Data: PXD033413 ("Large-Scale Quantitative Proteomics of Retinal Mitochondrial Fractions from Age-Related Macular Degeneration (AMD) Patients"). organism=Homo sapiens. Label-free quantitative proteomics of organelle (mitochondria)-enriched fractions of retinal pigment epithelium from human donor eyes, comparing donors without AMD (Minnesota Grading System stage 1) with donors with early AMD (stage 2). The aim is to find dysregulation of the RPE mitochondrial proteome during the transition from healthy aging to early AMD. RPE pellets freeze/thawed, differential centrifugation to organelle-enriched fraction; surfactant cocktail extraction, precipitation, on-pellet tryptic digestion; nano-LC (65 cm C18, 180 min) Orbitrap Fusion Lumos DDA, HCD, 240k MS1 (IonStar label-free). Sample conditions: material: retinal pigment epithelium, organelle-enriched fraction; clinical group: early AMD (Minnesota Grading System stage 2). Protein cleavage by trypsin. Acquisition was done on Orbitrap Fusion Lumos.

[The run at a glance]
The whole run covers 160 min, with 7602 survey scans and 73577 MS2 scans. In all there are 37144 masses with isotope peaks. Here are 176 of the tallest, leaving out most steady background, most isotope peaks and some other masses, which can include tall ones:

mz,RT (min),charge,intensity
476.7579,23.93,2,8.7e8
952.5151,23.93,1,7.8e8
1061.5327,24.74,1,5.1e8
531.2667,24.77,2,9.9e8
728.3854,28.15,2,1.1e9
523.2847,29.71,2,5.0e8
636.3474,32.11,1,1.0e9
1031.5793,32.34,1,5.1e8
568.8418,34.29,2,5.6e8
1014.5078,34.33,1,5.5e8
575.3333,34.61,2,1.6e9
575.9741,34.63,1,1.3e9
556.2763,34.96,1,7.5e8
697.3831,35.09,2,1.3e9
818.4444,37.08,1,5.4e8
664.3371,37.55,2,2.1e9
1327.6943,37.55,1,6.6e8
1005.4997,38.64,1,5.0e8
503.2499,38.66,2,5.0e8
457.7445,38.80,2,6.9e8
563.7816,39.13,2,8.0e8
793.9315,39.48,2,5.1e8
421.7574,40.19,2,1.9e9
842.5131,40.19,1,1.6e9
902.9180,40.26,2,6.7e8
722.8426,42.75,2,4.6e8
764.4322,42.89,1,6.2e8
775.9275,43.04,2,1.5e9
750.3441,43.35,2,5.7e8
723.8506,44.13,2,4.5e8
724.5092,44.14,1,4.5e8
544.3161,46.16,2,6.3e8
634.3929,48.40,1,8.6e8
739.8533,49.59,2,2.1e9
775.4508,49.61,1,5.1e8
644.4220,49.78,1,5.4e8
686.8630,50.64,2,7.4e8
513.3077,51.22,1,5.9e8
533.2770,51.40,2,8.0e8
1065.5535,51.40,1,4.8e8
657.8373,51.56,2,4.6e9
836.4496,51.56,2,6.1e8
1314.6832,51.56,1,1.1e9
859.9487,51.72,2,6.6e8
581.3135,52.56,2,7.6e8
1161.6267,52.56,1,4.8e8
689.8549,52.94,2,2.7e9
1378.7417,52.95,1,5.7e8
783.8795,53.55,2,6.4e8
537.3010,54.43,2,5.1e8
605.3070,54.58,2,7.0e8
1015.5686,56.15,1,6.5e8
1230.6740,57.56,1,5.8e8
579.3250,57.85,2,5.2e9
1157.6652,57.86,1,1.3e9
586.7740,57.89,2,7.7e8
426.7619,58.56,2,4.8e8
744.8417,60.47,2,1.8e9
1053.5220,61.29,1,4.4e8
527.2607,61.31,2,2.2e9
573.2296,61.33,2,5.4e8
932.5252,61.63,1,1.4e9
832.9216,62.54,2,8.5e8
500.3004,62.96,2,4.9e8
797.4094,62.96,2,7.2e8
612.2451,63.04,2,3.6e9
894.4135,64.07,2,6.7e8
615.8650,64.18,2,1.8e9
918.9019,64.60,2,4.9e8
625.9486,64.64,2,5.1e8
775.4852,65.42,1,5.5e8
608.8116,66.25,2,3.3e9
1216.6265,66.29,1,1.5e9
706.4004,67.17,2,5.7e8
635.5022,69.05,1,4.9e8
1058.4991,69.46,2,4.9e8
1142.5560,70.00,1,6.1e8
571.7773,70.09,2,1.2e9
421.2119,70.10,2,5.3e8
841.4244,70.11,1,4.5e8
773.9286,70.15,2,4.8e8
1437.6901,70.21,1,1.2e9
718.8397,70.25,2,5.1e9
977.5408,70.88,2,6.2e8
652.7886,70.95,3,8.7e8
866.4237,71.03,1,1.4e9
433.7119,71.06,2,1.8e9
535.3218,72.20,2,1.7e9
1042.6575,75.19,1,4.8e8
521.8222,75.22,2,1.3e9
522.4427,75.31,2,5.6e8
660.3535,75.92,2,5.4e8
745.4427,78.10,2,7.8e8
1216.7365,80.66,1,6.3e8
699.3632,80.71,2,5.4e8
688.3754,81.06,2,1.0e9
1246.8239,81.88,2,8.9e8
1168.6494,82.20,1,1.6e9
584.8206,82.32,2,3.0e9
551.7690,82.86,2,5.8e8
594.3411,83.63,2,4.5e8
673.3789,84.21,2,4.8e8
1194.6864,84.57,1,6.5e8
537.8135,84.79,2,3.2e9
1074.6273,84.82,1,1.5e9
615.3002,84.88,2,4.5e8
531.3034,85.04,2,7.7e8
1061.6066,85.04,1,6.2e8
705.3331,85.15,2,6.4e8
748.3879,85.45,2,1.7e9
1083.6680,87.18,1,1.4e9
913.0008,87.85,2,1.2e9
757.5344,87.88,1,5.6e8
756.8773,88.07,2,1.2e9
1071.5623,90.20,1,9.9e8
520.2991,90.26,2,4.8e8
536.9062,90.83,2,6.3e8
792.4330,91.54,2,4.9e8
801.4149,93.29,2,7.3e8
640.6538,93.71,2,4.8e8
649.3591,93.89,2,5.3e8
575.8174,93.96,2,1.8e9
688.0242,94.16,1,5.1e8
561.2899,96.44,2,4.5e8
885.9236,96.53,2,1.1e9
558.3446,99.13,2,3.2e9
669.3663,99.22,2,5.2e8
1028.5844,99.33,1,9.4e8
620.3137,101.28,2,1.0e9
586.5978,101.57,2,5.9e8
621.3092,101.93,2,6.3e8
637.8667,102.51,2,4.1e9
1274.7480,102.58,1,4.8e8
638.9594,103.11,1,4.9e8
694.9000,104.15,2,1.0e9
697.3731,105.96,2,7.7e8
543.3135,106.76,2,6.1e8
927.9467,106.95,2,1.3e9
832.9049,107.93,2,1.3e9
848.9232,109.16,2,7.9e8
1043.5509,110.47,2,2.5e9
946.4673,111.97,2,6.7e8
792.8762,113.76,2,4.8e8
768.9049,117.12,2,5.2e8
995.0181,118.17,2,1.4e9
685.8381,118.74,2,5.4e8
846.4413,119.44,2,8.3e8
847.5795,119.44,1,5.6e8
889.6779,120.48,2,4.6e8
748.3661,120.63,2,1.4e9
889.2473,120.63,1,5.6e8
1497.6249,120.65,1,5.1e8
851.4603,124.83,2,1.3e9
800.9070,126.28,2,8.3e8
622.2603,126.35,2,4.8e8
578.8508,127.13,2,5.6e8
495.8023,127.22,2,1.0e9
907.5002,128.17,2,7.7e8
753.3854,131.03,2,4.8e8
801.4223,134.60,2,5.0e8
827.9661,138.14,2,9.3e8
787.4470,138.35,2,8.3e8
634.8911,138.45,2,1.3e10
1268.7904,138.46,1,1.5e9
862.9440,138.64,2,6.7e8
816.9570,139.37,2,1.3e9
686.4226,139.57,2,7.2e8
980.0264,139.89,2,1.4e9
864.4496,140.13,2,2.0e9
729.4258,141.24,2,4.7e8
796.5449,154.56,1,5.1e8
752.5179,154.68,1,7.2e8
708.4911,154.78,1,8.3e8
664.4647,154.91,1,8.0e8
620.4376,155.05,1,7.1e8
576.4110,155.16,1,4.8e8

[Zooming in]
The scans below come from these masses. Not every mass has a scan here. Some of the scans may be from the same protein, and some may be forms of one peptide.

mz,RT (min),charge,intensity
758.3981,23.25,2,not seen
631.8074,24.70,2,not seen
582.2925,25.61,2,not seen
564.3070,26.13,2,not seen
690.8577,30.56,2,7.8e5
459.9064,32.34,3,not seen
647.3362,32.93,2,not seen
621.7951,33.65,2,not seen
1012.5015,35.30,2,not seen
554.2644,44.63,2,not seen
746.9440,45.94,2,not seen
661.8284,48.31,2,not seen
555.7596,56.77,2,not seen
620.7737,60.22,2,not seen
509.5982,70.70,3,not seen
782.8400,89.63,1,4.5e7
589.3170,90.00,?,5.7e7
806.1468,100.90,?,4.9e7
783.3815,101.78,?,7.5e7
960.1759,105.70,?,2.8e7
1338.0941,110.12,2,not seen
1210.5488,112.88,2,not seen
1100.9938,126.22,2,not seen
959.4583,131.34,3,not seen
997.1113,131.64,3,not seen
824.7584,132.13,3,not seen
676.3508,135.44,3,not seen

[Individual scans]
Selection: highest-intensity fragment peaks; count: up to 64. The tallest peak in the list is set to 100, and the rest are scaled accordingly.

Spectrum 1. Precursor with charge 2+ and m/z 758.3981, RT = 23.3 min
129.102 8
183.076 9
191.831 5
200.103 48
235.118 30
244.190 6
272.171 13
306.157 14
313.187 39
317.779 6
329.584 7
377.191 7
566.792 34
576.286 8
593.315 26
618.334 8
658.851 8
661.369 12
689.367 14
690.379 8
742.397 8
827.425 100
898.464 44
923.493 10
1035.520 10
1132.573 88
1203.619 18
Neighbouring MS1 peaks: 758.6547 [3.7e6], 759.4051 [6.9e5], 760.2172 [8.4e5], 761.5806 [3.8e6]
Matched peaks: y2 +PR = 272.171; y5 +PSH = 593.315; y7 +PH = 827.425; y8 +A = 898.464; y9 +H = 1035.520; y10 +P = 1132.573; y10++ = 566.792; y11 +A = 1203.619; y12++ +L = 658.851; b2 +AQ = 200.103; b3 +L = 313.187; b6 +APH = 618.334; b7 +A = 689.367; y5-NH3 = 576.286; b2-NH3 = 183.076; PH internal = 235.118; APH internal = 306.157; APHA internal = 377.191
Interpretation: AQLAPHAPHPSHPR [0.99]
From: Stromal interaction molecule 2 (STIM2, Q9P246)

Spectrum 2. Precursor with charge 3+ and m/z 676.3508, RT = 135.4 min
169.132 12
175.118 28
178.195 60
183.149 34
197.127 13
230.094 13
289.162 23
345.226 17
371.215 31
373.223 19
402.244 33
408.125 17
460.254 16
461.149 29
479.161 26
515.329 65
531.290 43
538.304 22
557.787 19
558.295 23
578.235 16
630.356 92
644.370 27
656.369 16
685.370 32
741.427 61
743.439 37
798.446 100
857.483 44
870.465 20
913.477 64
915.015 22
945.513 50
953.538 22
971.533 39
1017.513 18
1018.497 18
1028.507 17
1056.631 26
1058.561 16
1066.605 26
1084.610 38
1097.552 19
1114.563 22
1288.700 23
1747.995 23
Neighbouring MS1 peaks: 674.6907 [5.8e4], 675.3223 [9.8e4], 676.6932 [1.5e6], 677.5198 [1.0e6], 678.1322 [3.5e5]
Matched peaks: y1 +R = 175.118; y2 +N = 289.162; y3 +I = 402.244; y4 +L = 515.329; y5 +D = 630.356; y6 +L = 743.439; y7 +N = 857.483; y8 +C[Carbamidomethyl] = 1017.513; y9 +P = 1114.563; y9++ = 557.787; b4 = 538.304; b5 +F = 685.370; b6 +L = 798.446; b7 +D = 913.477; y9-NH3 = 1097.552; b3-H2O = 373.223
Interpretation: KYVFFLDPC[Carbamidomethyl]NLDLINR [0.99]
From: Choline transporter-like protein 1 (SLC44A1, Q8WWI5)
Probably co-isolated: EAGFLRPVTIFGPIADVAR, charge 3, m/z 677.04; its peaks: y3 = 345.226; y4 = 460.254; y5 = 531.290; y6 = 644.370; y7 = 741.427; y9 = 945.513; b9 = 971.533; b10 = 1084.610; b12 = 1288.700

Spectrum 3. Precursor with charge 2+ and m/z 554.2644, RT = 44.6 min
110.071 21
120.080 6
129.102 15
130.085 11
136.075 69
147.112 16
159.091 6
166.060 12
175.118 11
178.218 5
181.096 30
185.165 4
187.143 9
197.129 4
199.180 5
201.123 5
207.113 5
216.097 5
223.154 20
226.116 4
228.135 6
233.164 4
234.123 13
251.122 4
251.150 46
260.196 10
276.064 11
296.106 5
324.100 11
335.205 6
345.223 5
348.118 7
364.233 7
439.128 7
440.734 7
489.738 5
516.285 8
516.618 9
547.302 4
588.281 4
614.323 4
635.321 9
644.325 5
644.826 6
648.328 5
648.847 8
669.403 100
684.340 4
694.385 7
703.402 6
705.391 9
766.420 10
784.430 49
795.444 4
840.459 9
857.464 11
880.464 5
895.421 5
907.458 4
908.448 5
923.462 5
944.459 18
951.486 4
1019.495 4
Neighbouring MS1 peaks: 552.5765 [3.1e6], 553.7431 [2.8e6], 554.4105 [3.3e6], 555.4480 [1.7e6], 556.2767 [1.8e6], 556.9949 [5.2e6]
Matched peaks: y1 +R = 175.118; y3 +GL = 345.223; y6 +PNL = 669.403; y6++ = 335.205; y7 +D = 784.430; y8 +C[Carbamidomethyl] = 944.459; b2 +YC[Carbamidomethyl] = 324.100; b3 +D = 439.128; y7-H2O = 766.420; a2 = 296.106; Y immonium = 136.075
Interpretation: YC[Carbamidomethyl]DPNLGLR [0.99]
From: Tumor necrosis factor receptor superfamily member 5 (CD40, P25942)

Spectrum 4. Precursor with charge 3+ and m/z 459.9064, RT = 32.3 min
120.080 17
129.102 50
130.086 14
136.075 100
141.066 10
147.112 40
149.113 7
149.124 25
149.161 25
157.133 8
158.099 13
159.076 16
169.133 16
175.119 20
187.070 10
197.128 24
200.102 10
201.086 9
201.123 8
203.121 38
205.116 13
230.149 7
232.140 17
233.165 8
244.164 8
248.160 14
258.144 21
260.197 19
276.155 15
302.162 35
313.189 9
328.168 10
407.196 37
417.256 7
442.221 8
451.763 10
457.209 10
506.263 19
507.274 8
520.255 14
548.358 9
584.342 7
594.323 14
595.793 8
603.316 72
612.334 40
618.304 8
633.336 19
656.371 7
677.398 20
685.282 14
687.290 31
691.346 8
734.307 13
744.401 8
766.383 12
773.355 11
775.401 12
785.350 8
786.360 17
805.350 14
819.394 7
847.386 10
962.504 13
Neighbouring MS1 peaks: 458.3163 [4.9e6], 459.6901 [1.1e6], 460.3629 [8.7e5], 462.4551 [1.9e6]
Matched peaks: y1 +K = 147.112; y2 +E = 276.155; y3 +M = 407.196; y4 +V = 506.263; y5 +P = 603.316; y5++ = 302.162; y6 +Y = 766.383; y8 +PV = 962.504; b2 +GE = 187.070; b6 = 612.334; b7 +Y = 775.401; y1-H2O = 129.102; y1-NH3 = 130.086; y2-H2O = 258.144; b6-H2O = 594.323; a2 = 159.076; a6 = 584.342; PV-CO internal = 169.133; PV internal = 197.128; TK internal = 230.149; PVM internal = 328.168; PVME internal = 457.209; Y immonium = 136.075
Interpretation: GETKPVYPVMEK [0.99]
From: Sodium- and chloride-dependent GABA transporter 2 (SLC6A13, Q9NSD5)

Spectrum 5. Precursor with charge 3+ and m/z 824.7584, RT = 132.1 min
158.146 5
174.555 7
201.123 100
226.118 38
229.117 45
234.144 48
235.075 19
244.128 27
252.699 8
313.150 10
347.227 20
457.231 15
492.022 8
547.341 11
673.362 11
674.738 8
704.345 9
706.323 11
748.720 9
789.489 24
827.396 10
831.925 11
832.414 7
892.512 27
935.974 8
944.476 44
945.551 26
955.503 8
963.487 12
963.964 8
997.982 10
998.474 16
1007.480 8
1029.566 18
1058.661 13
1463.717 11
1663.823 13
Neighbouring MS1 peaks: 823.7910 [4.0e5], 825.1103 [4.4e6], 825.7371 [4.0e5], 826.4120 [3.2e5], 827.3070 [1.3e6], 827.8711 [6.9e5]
Matched peaks: y2 +SK = 234.144; y3 +L = 347.227; y5 +SL = 547.341; y8 +TML = 892.512; y9 +H = 1029.566; y14++ = 831.925; y16++ +PQ = 944.476; y19+++ +LDK = 748.720; b2 +DI = 229.117; b4 +LD = 457.231; y16-NH3++ = 935.974; b17-H2O++ = 997.982; b17-NH3++ = 998.474; a2 = 201.123; PQ internal = 226.118; DK internal = 244.128; PQS internal = 313.150
Interpretation: DILDKPQSIC[Carbamidomethyl]C[Carbamidomethyl]LHTMLSLLSK [0.90]
From: Rab3 GTPase-activating protein non-catalytic subunit (RAB3GAP2, Q9H2M9)

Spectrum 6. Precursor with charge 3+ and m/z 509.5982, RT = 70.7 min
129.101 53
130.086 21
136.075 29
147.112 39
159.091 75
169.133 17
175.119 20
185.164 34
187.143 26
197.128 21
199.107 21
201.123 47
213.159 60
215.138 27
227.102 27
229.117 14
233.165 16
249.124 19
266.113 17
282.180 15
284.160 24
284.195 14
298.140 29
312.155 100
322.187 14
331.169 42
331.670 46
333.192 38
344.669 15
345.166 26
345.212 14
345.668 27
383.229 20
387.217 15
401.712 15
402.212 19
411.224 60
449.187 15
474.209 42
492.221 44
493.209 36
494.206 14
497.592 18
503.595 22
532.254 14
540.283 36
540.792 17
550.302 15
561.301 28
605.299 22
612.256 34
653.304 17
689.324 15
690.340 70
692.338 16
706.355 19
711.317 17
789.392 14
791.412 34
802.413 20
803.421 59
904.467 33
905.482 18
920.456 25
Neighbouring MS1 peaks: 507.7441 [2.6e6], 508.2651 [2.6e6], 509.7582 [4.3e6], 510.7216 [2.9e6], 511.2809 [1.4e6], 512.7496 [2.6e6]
Matched peaks: y1 +K = 147.112; y2 +W = 333.192; y4 +DL = 561.301; y5 +E = 690.340; y5++ = 345.668; y6 +I = 803.421; y6++ = 402.212; y7 +T = 904.467; b5++ = 312.155; y1-H2O = 129.101; y1-NH3 = 130.086; b4-H2O = 492.221; b4-NH3 = 493.209; b5-H2O = 605.299; b6-H2O = 706.355; b9-H2O++ = 532.254; prec-H2O+++ = 503.595; W immonium = 159.091
Interpretation: EDKHITIEDLWK [0.99]
From: Stromal interaction molecule 2 (STIM2, Q9P246)

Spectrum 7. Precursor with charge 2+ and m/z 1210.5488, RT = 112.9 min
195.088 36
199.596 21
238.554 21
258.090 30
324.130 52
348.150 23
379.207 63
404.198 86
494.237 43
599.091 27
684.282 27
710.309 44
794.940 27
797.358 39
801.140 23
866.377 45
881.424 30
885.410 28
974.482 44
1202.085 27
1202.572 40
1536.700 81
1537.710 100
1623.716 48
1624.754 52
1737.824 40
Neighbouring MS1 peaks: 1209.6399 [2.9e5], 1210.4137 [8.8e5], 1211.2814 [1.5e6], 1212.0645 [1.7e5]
Matched peaks: y3 +FGR = 379.207; y4 +D = 494.237; y6 +TD = 710.309; y14 = 1536.700; y15 +S = 1623.716; b2 +HG = 195.088; b3 +E = 324.130; b6 +SIC[Carbamidomethyl] = 684.282; b7 +L = 797.358; b8-H2O = 866.377; PC[Carbamidomethyl] internal = 258.090; y14 isotope = 1537.710
Interpretation: HGESIC[Carbamidomethyl]LSPC[Carbamidomethyl]NTLAAVTDDFGR [0.90]
From: Rab3 GTPase-activating protein non-catalytic subunit (RAB3GAP2, Q9H2M9)

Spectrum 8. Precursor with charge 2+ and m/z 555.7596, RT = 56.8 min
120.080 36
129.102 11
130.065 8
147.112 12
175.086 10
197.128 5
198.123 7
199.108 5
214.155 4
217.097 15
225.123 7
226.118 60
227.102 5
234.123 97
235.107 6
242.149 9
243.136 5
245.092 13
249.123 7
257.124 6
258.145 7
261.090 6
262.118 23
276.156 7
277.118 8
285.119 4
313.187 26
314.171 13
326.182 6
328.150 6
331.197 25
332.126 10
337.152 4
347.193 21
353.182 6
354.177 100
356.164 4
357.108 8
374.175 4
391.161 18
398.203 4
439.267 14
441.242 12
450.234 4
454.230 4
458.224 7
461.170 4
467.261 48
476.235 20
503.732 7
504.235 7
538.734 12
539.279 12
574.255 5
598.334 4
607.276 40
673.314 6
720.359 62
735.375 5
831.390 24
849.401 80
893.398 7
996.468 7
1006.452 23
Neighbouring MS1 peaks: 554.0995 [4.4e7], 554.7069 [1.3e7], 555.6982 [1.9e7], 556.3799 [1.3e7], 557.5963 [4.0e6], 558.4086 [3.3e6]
Matched peaks: y1 +K = 147.112; y2 +E = 276.156; y3 +A = 347.193; y4 +E = 476.235; y5 +M = 607.276; y6 +L = 720.359; y7 +E = 849.401; y8 +F = 996.468; b2 +NF = 262.118; b3 +E = 391.161; y1-H2O = 129.102; y2-H2O = 258.145; y4-H2O = 458.224; y7-H2O = 831.390; b2-NH3 = 245.092; a2 = 234.123; EL-H2O internal = 225.123; EL internal = 243.136; FE-CO internal = 249.123; ME internal = 261.090; FE internal = 277.118; MEA internal = 332.126; ELM-H2O internal = 356.164; ELM internal = 374.175; MEAE internal = 461.170; F immonium = 120.080
Interpretation: NFELMEAEK [0.99]
From: Erlin-1 (ERLIN1, O75477)

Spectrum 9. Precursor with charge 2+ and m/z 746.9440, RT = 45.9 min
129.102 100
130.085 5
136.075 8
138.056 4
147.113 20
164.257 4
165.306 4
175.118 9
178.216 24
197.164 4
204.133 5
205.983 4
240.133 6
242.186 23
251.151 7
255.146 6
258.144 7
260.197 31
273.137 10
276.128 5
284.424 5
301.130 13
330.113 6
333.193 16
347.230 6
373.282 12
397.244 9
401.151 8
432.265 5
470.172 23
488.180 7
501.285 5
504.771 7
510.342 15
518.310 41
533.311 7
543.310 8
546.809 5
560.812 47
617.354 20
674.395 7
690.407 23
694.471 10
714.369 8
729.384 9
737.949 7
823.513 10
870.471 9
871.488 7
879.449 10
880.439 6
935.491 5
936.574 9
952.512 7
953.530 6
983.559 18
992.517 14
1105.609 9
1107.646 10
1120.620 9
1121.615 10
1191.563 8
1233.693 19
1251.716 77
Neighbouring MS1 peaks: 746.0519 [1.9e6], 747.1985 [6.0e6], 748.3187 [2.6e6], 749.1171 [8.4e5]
Matched peaks: y1 +K = 147.113; y2 +I = 260.197; y3 +I = 373.282; y4 +H = 510.342; y6 +AI = 694.471; y7 +E = 823.513; y8 +L = 936.574; y10 +GN = 1107.646; y12 +GS = 1251.716; y13++ +K = 690.407; b2 +LK = 242.186; b9 = 870.471; b10 +I = 983.559; b11 +H = 1120.620; b11++ = 560.812; b12 +I = 1233.693; b12++ = 617.354; y1-H2O = 129.102; y1-NH3 = 130.085; prec-H2O++ = 737.949; IH internal = 251.151; b11 isotope = 1121.615
Interpretation: LKGSGNLEAIHIIK [0.99]
From: T-complex protein 1 subunit beta (CCT2, P78371)

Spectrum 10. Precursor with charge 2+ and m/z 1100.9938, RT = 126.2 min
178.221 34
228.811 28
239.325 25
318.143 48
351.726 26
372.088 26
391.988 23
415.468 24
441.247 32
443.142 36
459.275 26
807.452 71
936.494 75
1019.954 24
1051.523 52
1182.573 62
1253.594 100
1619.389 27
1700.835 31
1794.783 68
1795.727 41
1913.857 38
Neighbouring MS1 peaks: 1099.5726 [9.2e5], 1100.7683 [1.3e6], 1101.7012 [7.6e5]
Matched peaks: y6 = 807.452; y7 +E = 936.494; y8 +D = 1051.523; y9 +M = 1182.573; y10 +A = 1253.594; y15 = 1794.783; b3-H2O = 318.143; PDDD internal = 443.142
Interpretation: FTSAPDDDVAMDEPFLQFR [0.90]
From: Putative FERM domain-containing protein FRMD8P1 (FRMD8P1, Q9BZ68) (or a close relative)

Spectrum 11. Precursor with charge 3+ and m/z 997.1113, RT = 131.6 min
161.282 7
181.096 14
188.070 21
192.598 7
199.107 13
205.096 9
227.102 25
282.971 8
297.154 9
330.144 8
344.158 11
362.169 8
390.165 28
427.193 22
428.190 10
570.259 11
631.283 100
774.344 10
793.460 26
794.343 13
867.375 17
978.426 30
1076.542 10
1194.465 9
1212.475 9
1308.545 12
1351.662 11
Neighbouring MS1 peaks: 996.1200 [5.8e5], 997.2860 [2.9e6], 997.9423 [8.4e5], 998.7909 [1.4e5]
Matched peaks: y1 +W = 205.096; y6 = 631.283; y7 +Y = 794.343; y9 +PS = 978.426; b7 = 867.375; b11 = 1212.475; b11-H2O = 1194.465; b12-NH3 = 1308.545; PT-H2O internal = 181.096; PT internal = 199.107; PE internal = 227.102; YPT-H2O internal = 344.158; YPT internal = 362.169; PEY internal = 390.165; PGSGQ internal = 427.193
Interpretation: EAQYNNFSGNSLPEYPTVPSYPGSGQW [0.60]
From: Secretory carrier-associated membrane protein 4 (SCAMP4, Q969E2), if the peptide is right

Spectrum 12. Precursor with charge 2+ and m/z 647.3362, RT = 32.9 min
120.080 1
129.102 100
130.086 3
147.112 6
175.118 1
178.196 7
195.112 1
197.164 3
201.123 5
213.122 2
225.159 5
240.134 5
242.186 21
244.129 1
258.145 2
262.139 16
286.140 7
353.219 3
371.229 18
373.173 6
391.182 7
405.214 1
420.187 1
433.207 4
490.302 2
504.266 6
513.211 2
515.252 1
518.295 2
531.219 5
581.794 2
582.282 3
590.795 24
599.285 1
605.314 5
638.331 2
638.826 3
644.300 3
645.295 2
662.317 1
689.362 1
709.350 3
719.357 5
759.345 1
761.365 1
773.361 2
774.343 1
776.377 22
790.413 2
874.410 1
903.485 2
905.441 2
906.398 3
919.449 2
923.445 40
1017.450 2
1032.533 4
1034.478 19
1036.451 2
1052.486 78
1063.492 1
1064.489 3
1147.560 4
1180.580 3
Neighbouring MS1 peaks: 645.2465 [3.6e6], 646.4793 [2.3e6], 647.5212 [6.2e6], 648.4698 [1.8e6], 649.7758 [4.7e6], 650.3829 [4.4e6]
Matched peaks: y1 +K = 147.112; y2 +D = 262.139; y3 +E = 391.182; y4 +L = 504.266; y5 +T = 605.314; y6 +N = 719.357; y7 +G = 776.377; y8 +F = 923.445; y9 +E = 1052.486; y10 +K = 1180.580; y10++ = 590.795; b2 +LK = 242.186; b3 +E = 371.229; b4 +F = 518.295; b6 +GN = 689.362; b7 +T = 790.413; b8 +L = 903.485; b9 +E = 1032.533; b10 +D = 1147.560; y1-H2O = 129.102; y1-NH3 = 130.086; y2-H2O = 244.129; y3-H2O = 373.173; y7-NH3 = 759.345; y8-H2O = 905.441; y9-H2O = 1034.478; y10-H2O++ = 581.794; y10-NH3++ = 582.282; b2-NH3 = 225.159; b3-H2O = 353.219; a4 = 490.302; prec-H2O++ = 638.331; prec-NH3++ = 638.826; KE-H2O internal = 240.134; KE internal = 258.145; KEF internal = 405.214; FGNT internal = 420.187; F immonium = 120.080
Interpretation: LKEFGNTLEDK [0.99]
From: Apolipoprotein C-I (APOC1, P02654)

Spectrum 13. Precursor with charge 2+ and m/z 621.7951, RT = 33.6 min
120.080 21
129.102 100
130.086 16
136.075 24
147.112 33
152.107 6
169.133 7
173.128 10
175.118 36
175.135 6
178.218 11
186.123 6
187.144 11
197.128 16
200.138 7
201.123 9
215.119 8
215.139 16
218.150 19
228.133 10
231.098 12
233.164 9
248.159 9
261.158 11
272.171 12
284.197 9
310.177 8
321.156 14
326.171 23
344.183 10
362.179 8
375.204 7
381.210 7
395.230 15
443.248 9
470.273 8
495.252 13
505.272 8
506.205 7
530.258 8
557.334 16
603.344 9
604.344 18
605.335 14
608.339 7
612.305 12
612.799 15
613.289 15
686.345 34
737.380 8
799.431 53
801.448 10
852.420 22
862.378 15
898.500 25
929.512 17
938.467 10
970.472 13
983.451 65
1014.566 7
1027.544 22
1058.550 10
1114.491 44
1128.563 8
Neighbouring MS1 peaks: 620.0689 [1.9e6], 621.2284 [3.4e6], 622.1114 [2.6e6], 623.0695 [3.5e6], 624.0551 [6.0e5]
Matched peaks: y1 +K = 147.112; y2 +A = 218.150; y3 +Y = 381.210; y4 +N = 495.252; y5 +I = 608.339; y6 +E = 737.380; y7 +D = 852.420; y8 +M = 983.451; y9 +M = 1114.491; b4 = 506.205; b7 +EIN = 862.378; y1-H2O = 129.102; y1-NH3 = 130.086; y2-H2O = 200.138; y2-NH3 = 201.123; prec-H2O++ = 612.799; prec-NH3++ = 613.289; Y immonium = 136.075
Interpretation: KMMDEINYAK [0.99]
From: Stromal interaction molecule 2 (STIM2, Q9P246)

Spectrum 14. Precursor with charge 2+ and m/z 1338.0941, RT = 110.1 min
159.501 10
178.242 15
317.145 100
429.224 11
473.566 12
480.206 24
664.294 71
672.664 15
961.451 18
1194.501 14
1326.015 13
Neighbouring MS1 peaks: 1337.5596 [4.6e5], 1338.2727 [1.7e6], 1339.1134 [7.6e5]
Matched peaks: y4 = 317.145; y5 +Y = 480.206; y7 +PS = 664.294; y10 +PTV = 961.451; b11-H2O = 1194.501
Interpretation: EAQYNNFSGNSLPEYPTVPSYPGSG [0.60]
From: Secretory carrier-associated membrane protein 4 (SCAMP4, Q969E2), if the peptide is right

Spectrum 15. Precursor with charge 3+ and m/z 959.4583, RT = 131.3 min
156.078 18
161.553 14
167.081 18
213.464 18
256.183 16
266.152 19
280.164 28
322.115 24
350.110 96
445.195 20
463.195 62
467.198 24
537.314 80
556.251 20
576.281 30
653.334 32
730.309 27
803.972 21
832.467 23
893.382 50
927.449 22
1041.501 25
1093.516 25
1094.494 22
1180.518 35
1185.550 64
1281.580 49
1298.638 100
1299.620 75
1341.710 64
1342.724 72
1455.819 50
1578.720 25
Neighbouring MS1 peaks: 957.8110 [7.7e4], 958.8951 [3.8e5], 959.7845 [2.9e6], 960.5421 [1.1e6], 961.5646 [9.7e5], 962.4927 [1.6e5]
Matched peaks: y6 = 730.309; y7 +Y = 893.382; y9 +SL = 1093.516; y10 +S = 1180.518; y11 +T = 1281.580; y14 +PSL = 1578.720; b8 = 927.449; b9 +N = 1041.501; b11 +SG = 1185.550; b12 +L = 1298.638; b10-NH3++ = 556.251
Interpretation: IC[Carbamidomethyl]GFQIAHNSGLPSLTSSLYSDHSWV [0.90]
From: Stromal interaction molecule 2 (STIM2, Q9P246)

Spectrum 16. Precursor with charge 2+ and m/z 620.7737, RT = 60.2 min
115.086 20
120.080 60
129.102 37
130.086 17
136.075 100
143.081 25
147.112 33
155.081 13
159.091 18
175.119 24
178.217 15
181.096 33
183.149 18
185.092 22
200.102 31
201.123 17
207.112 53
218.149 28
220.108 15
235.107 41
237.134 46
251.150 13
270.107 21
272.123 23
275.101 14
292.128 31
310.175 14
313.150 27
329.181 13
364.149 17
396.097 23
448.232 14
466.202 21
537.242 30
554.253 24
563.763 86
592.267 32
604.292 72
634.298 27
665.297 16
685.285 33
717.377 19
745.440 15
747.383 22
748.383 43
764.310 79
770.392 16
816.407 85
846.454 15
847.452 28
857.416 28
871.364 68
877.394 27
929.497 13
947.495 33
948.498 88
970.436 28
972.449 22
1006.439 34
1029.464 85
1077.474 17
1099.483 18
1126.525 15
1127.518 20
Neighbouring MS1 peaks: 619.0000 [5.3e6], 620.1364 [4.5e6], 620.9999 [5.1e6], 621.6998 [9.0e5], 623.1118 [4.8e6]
Matched peaks: y1 +R = 175.119; y4 +WC[Carbamidomethyl]A = 592.267; y6 +GD = 764.310; y7 +L = 877.394; y8 +E = 1006.439; y9 +A = 1077.474; b2 +YA = 235.107; b3 +E = 364.149; a2 = 207.112; Y immonium = 136.075; W immonium = 159.091
Interpretation: YAELGDWC[Carbamidomethyl]AR [0.99]
From: N-acylglucosamine 2-epimerase (RENBP, P51606)
Probably co-isolated: VHNDAQSFDYDHDAFLGAEEAK, charge 4, m/z 620.52; its peaks: y1 = 147.112; y2 = 218.149; b2 = 237.134; b4 = 466.202; b5 = 537.242; y6 = 604.292; b6 = 665.297; y7 = 717.377

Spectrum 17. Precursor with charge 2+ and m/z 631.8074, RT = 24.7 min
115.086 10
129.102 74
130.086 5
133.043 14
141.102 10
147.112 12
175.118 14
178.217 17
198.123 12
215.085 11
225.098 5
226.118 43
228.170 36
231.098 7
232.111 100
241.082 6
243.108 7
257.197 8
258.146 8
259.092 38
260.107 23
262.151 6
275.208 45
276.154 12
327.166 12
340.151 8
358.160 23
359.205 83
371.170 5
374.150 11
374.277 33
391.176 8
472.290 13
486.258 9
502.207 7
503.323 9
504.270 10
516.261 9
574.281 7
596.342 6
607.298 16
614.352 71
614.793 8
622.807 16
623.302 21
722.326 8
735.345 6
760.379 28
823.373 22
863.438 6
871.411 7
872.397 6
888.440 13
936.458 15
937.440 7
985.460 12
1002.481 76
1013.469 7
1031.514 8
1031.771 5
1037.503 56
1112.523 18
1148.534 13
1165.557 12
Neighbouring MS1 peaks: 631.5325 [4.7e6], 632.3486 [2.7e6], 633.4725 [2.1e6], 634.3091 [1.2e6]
Matched peaks: y1 +K = 147.112; y2 +E = 276.154; y5 +TTE = 607.298; y6 +D = 722.326; y7 +T = 823.373; y8 +L = 936.458; y9 +T = 1037.503; y10 +Q = 1165.557; b2 +PQ = 226.118; b3 +T = 327.166; y1-H2O = 129.102; y1-NH3 = 130.086; y2-H2O = 258.146; y10-NH3 = 1148.534; y10-H2O++ = 574.281; a2 = 198.123; prec-H2O++ = 622.807; prec-NH3++ = 623.302
Interpretation: PQTLTDTTEEK [0.99]
From: Rab effector MyRIP (MYRIP, Q8NFW9)

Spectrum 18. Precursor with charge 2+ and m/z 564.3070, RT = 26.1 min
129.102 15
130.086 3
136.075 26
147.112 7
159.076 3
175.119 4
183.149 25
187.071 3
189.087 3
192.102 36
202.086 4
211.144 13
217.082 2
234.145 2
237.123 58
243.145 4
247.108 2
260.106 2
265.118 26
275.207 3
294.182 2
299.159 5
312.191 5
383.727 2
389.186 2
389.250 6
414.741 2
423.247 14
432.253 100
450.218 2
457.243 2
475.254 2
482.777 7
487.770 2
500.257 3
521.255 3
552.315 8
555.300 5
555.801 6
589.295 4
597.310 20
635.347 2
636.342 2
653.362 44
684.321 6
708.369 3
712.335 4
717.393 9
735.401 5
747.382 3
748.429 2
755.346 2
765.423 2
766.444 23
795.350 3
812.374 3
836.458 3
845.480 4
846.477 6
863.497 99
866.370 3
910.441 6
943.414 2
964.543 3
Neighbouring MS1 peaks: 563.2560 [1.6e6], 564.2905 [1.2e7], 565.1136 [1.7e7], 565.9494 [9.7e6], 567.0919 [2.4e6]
Matched peaks: y1 +K = 147.112; y2 +K = 275.207; y3 +N = 389.250; y4 +Y = 552.315; y5 +T = 653.362; y6 +L = 766.444; y6++ = 383.727; y7 +P = 863.497; y7++ = 432.253; y8 +T = 964.543; y8++ = 482.777; b2 +YT = 265.118; b4 +PL = 475.254; y1-H2O = 129.102; y1-NH3 = 130.086; y5-H2O = 635.347; y6-H2O = 748.429; y7-H2O = 845.480; y7-NH3 = 846.477; y7-H2O++ = 423.247; b2-H2O = 247.108; b4-H2O = 457.243; a2 = 237.123; prec-H2O++ = 555.300; PL-CO internal = 183.149; PL internal = 211.144; NK internal = 243.145; TPL-H2O internal = 294.182; TPL internal = 312.191; PLTYN internal = 589.295; PLTYNK internal = 717.393; Y immonium = 136.075; prec-H2O++ isotope = 555.801
Interpretation: YTPLTYNKK [0.99]
From: Sodium- and chloride-dependent GABA transporter 2 (SLC6A13, Q9NSD5)
Probably co-isolated: MKEYGEQIDPSTHR, charge 3, m/z 564.26; its peaks: y1 = 175.119; b3 = 389.186; y4 = 500.257; y5 = 597.310; y6 = 712.335; b7 = 866.370

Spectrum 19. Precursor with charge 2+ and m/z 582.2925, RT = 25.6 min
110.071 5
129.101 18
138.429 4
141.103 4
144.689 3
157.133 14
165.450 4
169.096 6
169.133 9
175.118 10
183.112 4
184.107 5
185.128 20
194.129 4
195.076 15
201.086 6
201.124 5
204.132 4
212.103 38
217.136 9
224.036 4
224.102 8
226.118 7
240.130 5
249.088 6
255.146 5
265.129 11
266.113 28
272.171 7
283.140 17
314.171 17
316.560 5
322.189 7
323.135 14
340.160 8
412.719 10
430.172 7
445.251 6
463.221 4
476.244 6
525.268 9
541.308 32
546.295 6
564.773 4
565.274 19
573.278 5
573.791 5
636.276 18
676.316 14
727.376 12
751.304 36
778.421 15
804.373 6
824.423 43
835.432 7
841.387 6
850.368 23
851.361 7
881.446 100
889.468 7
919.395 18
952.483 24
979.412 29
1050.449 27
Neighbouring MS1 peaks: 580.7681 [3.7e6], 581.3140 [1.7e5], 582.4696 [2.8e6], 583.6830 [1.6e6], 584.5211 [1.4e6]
Matched peaks: y1 +R = 175.118; y2 +P = 272.171; y5 +PAT = 541.308; y7 +S[Formyl]A = 727.376; y8 +P = 824.423; y8++ = 412.719; y9 +G = 881.446; y10 +A = 952.483; y11++ +P = 525.268; b2 +NP = 212.103; b3 +A = 283.140; b4 +G = 340.160; b2-NH3 = 195.076; b3-H2O = 265.129; b3-NH3 = 266.113; b4-NH3 = 323.135; a2 = 184.107; a3 = 255.146; PA-CO internal = 141.103; PA internal = 169.096; PAG internal = 226.118
Interpretation: NPAGPS[Formyl]APATPR [0.90]
From: Sodium- and chloride-dependent GABA transporter 2 (SLC6A13, Q9NSD5)

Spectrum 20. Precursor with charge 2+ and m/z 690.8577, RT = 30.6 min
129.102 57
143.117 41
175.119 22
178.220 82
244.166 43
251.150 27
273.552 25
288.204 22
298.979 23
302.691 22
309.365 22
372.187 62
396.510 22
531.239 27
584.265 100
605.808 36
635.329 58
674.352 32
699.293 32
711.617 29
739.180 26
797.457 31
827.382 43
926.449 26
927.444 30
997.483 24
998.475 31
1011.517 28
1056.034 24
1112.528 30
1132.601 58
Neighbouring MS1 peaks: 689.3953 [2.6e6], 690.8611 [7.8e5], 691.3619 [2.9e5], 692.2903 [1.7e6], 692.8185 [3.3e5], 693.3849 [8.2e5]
Matched peaks: y4 = 372.187; y6 +PD = 584.265; y7 +D = 699.293; y8 +K = 827.382; y9 +V = 926.449; y10 +A = 997.483; y12++ +VN = 605.808; b8 = 797.457; y1-H2O = 129.102; a2 = 143.117
Interpretation: GIVNAVKDPDAN[Ammonia-loss]GK [0.70]
From: NADH dehydrogenase [ubiquinone] 1 alpha subcomplex subunit 9, mitochondrial (NDUFA9, Q16795), if the peptide is right

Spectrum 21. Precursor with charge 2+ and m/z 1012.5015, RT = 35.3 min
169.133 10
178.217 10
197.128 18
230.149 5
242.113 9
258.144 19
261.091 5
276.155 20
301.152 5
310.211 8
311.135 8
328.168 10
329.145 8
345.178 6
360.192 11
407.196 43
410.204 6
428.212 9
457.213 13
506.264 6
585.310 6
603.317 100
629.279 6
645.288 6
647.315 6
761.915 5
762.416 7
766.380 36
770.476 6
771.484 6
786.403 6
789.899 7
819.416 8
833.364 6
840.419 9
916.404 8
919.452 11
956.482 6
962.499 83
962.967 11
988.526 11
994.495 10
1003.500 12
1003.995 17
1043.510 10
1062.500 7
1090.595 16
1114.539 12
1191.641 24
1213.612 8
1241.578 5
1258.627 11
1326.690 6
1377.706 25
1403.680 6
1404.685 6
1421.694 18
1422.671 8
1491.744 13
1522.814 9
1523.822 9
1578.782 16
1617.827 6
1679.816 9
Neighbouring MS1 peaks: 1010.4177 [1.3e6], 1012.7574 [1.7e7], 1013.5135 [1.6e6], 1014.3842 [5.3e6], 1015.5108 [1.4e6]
Relative to scan 4, the neutral mass is about 646.29 Da heavier. Recurring here: scan 4's y2, y3, y4, y5, y6 and y8. Shifted by that mass: that scan's b2 to 833.364 (b9 here), b6 to 1258.627 (b13 here), b7 to 1421.694 (b14 here).
Matched peaks: y2 +EK = 276.155; y3 +M = 407.196; y4 +V = 506.264; y5 +P = 603.317; y6 +Y = 766.380; y8 +PV = 962.499; y9 +K = 1090.595; y10 +T = 1191.641; y12 +GE = 1377.706; y13 +N = 1491.744; y14 +S = 1578.782; y14++ = 789.899; y15 +T = 1679.816; y15++ = 840.419; y17++ +GT = 919.452; y18++ +S = 962.967; b4 = 345.178; b9 = 833.364; b11 +TK = 1062.500; b13 +PV = 1258.627; b14 +Y = 1421.694; y2-H2O = 258.144; y5-H2O = 585.310; b5-H2O = 428.212; b10-H2O = 916.404; b14-H2O = 1403.680; prec-H2O++ = 1003.500; prec-NH3++ = 1003.995; PV-CO internal = 169.133; PV internal = 197.128; TK internal = 230.149; ME internal = 261.091; PVM internal = 328.168; PVY internal = 360.192; PVME internal = 457.213; b14-H2O isotope = 1404.685
Interpretation: VSGTTSNGETKPVYPVMEK [0.99]
From: Sodium- and chloride-dependent GABA transporter 2 (SLC6A13, Q9NSD5)

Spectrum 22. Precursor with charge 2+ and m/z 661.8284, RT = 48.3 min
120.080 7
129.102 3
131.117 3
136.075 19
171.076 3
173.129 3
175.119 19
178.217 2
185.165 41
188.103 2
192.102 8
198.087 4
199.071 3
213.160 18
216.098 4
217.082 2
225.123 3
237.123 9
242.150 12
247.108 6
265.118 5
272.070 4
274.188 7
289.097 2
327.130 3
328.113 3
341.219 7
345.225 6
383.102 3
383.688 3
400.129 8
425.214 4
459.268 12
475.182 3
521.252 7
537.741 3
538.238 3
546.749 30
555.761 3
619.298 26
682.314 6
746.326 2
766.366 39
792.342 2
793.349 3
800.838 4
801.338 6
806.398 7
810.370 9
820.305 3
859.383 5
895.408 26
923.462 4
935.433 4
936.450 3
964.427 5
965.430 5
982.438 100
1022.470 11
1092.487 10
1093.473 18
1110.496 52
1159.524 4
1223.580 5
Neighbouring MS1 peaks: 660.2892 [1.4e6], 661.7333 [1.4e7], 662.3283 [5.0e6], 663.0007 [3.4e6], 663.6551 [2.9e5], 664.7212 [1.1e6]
Matched peaks: y1 +R = 175.119; y2 +V = 274.188; y3 +A = 345.225; y4 +N = 459.268; y5 +C[Carbamidomethyl] = 619.298; y6 +F = 766.366; y6++ = 383.688; y7 +E = 895.408; y8 +S = 982.438; y9 +Q = 1110.496; y10 +L = 1223.580; b2 +VL = 213.160; b3 +Q = 341.219; y8-H2O = 964.427; y9-H2O = 1092.487; y9-NH3 = 1093.473; y9-H2O++ = 546.749; a2 = 185.165; QS-CO internal = 188.103; QS-H2O internal = 198.087; SE-H2O internal = 199.071; QS internal = 216.098; SE internal = 217.082; LQ internal = 242.150; F immonium = 120.080; y8-H2O isotope = 965.430
Interpretation: VLQSEFC[Carbamidomethyl]NAVR [0.99]
From: Protein lin-7 homolog C (LIN7C, Q9NUP9)
Probably co-isolated: YTVQDESHSEWVSC[Carbamidomethyl]VR, charge 3, m/z 661.29; its peaks: b2 = 265.118; y4 = 521.252; y6 = 806.398; y7 = 935.433; y8 = 1022.470; y9 = 1159.524

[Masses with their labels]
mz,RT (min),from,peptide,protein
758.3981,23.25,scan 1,AQLAPHAPHPSHPR,STIM2
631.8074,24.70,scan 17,PQTLTDTTEEK,MYRIP
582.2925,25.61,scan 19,NPAGPS[Formyl]APATPR,SLC6A13
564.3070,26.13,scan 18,YTPLTYNKK,SLC6A13
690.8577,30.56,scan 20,GIVNAVKDPDAN[Ammonia-loss]GK (uncertain),"NDUFA9, if the peptide is right"
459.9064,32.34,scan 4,GETKPVYPVMEK,SLC6A13
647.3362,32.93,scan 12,LKEFGNTLEDK,APOC1
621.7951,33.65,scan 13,KMMDEINYAK,STIM2
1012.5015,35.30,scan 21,VSGTTSNGETKPVYPVMEK,SLC6A13
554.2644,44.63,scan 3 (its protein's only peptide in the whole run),YC[Carbamidomethyl]DPNLGLR,CD40 (rests on one peptide)
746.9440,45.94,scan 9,LKGSGNLEAIHIIK,CCT2
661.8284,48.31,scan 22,VLQSEFC[Carbamidomethyl]NAVR,LIN7C
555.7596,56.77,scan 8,NFELMEAEK,ERLIN1
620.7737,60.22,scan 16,YAELGDWC[Carbamidomethyl]AR,RENBP
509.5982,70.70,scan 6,EDKHITIEDLWK,STIM2
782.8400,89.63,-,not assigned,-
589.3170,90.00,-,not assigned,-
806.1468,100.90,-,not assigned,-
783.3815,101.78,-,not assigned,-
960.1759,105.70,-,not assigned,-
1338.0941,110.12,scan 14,EAQYNNFSGNSLPEYPTVPSYPGSG (uncertain),"SCAMP4, if the peptide is right"
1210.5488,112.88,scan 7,HGESIC[Carbamidomethyl]LSPC[Carbamidomethyl]NTLAAVTDDFGR,RAB3GAP2
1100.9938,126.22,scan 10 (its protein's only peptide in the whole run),FTSAPDDDVAMDEPFLQFR,FRMD8P1 (or a close relative) (rests on one peptide)
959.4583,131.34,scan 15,IC[Carbamidomethyl]GFQIAHNSGLPSLTSSLYSDHSWV,STIM2
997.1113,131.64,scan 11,EAQYNNFSGNSLPEYPTVPSYPGSGQW (uncertain),"SCAMP4, if the peptide is right"
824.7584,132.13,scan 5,DILDKPQSIC[Carbamidomethyl]C[Carbamidomethyl]LHTMLSLLSK,RAB3GAP2
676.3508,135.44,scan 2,KYVFFLDPC[Carbamidomethyl]NLDLINR,SLC44A1

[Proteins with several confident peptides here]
- Scans 1, 6, 13 and 15: 4 peptides of Stromal interaction molecule 2 (STIM2, Q9P246). These scans cover residues 115-126, 289-298, 440-465 and 529-542 of its 746 residues.
- Scans 4, 18, 19 and 21: 4 peptides of Sodium- and chloride-dependent GABA transporter 2 (SLC6A13, Q9NSD5). These scans cover residues 5-23, 515-523 and 578-589 of its 602 residues.
- Scans 5 and 7: 2 peptides of Rab3 GTPase-activating protein non-catalytic subunit (RAB3GAP2, Q9H2M9). These scans cover residues 386-407 and 783-803 of its 1393 residues.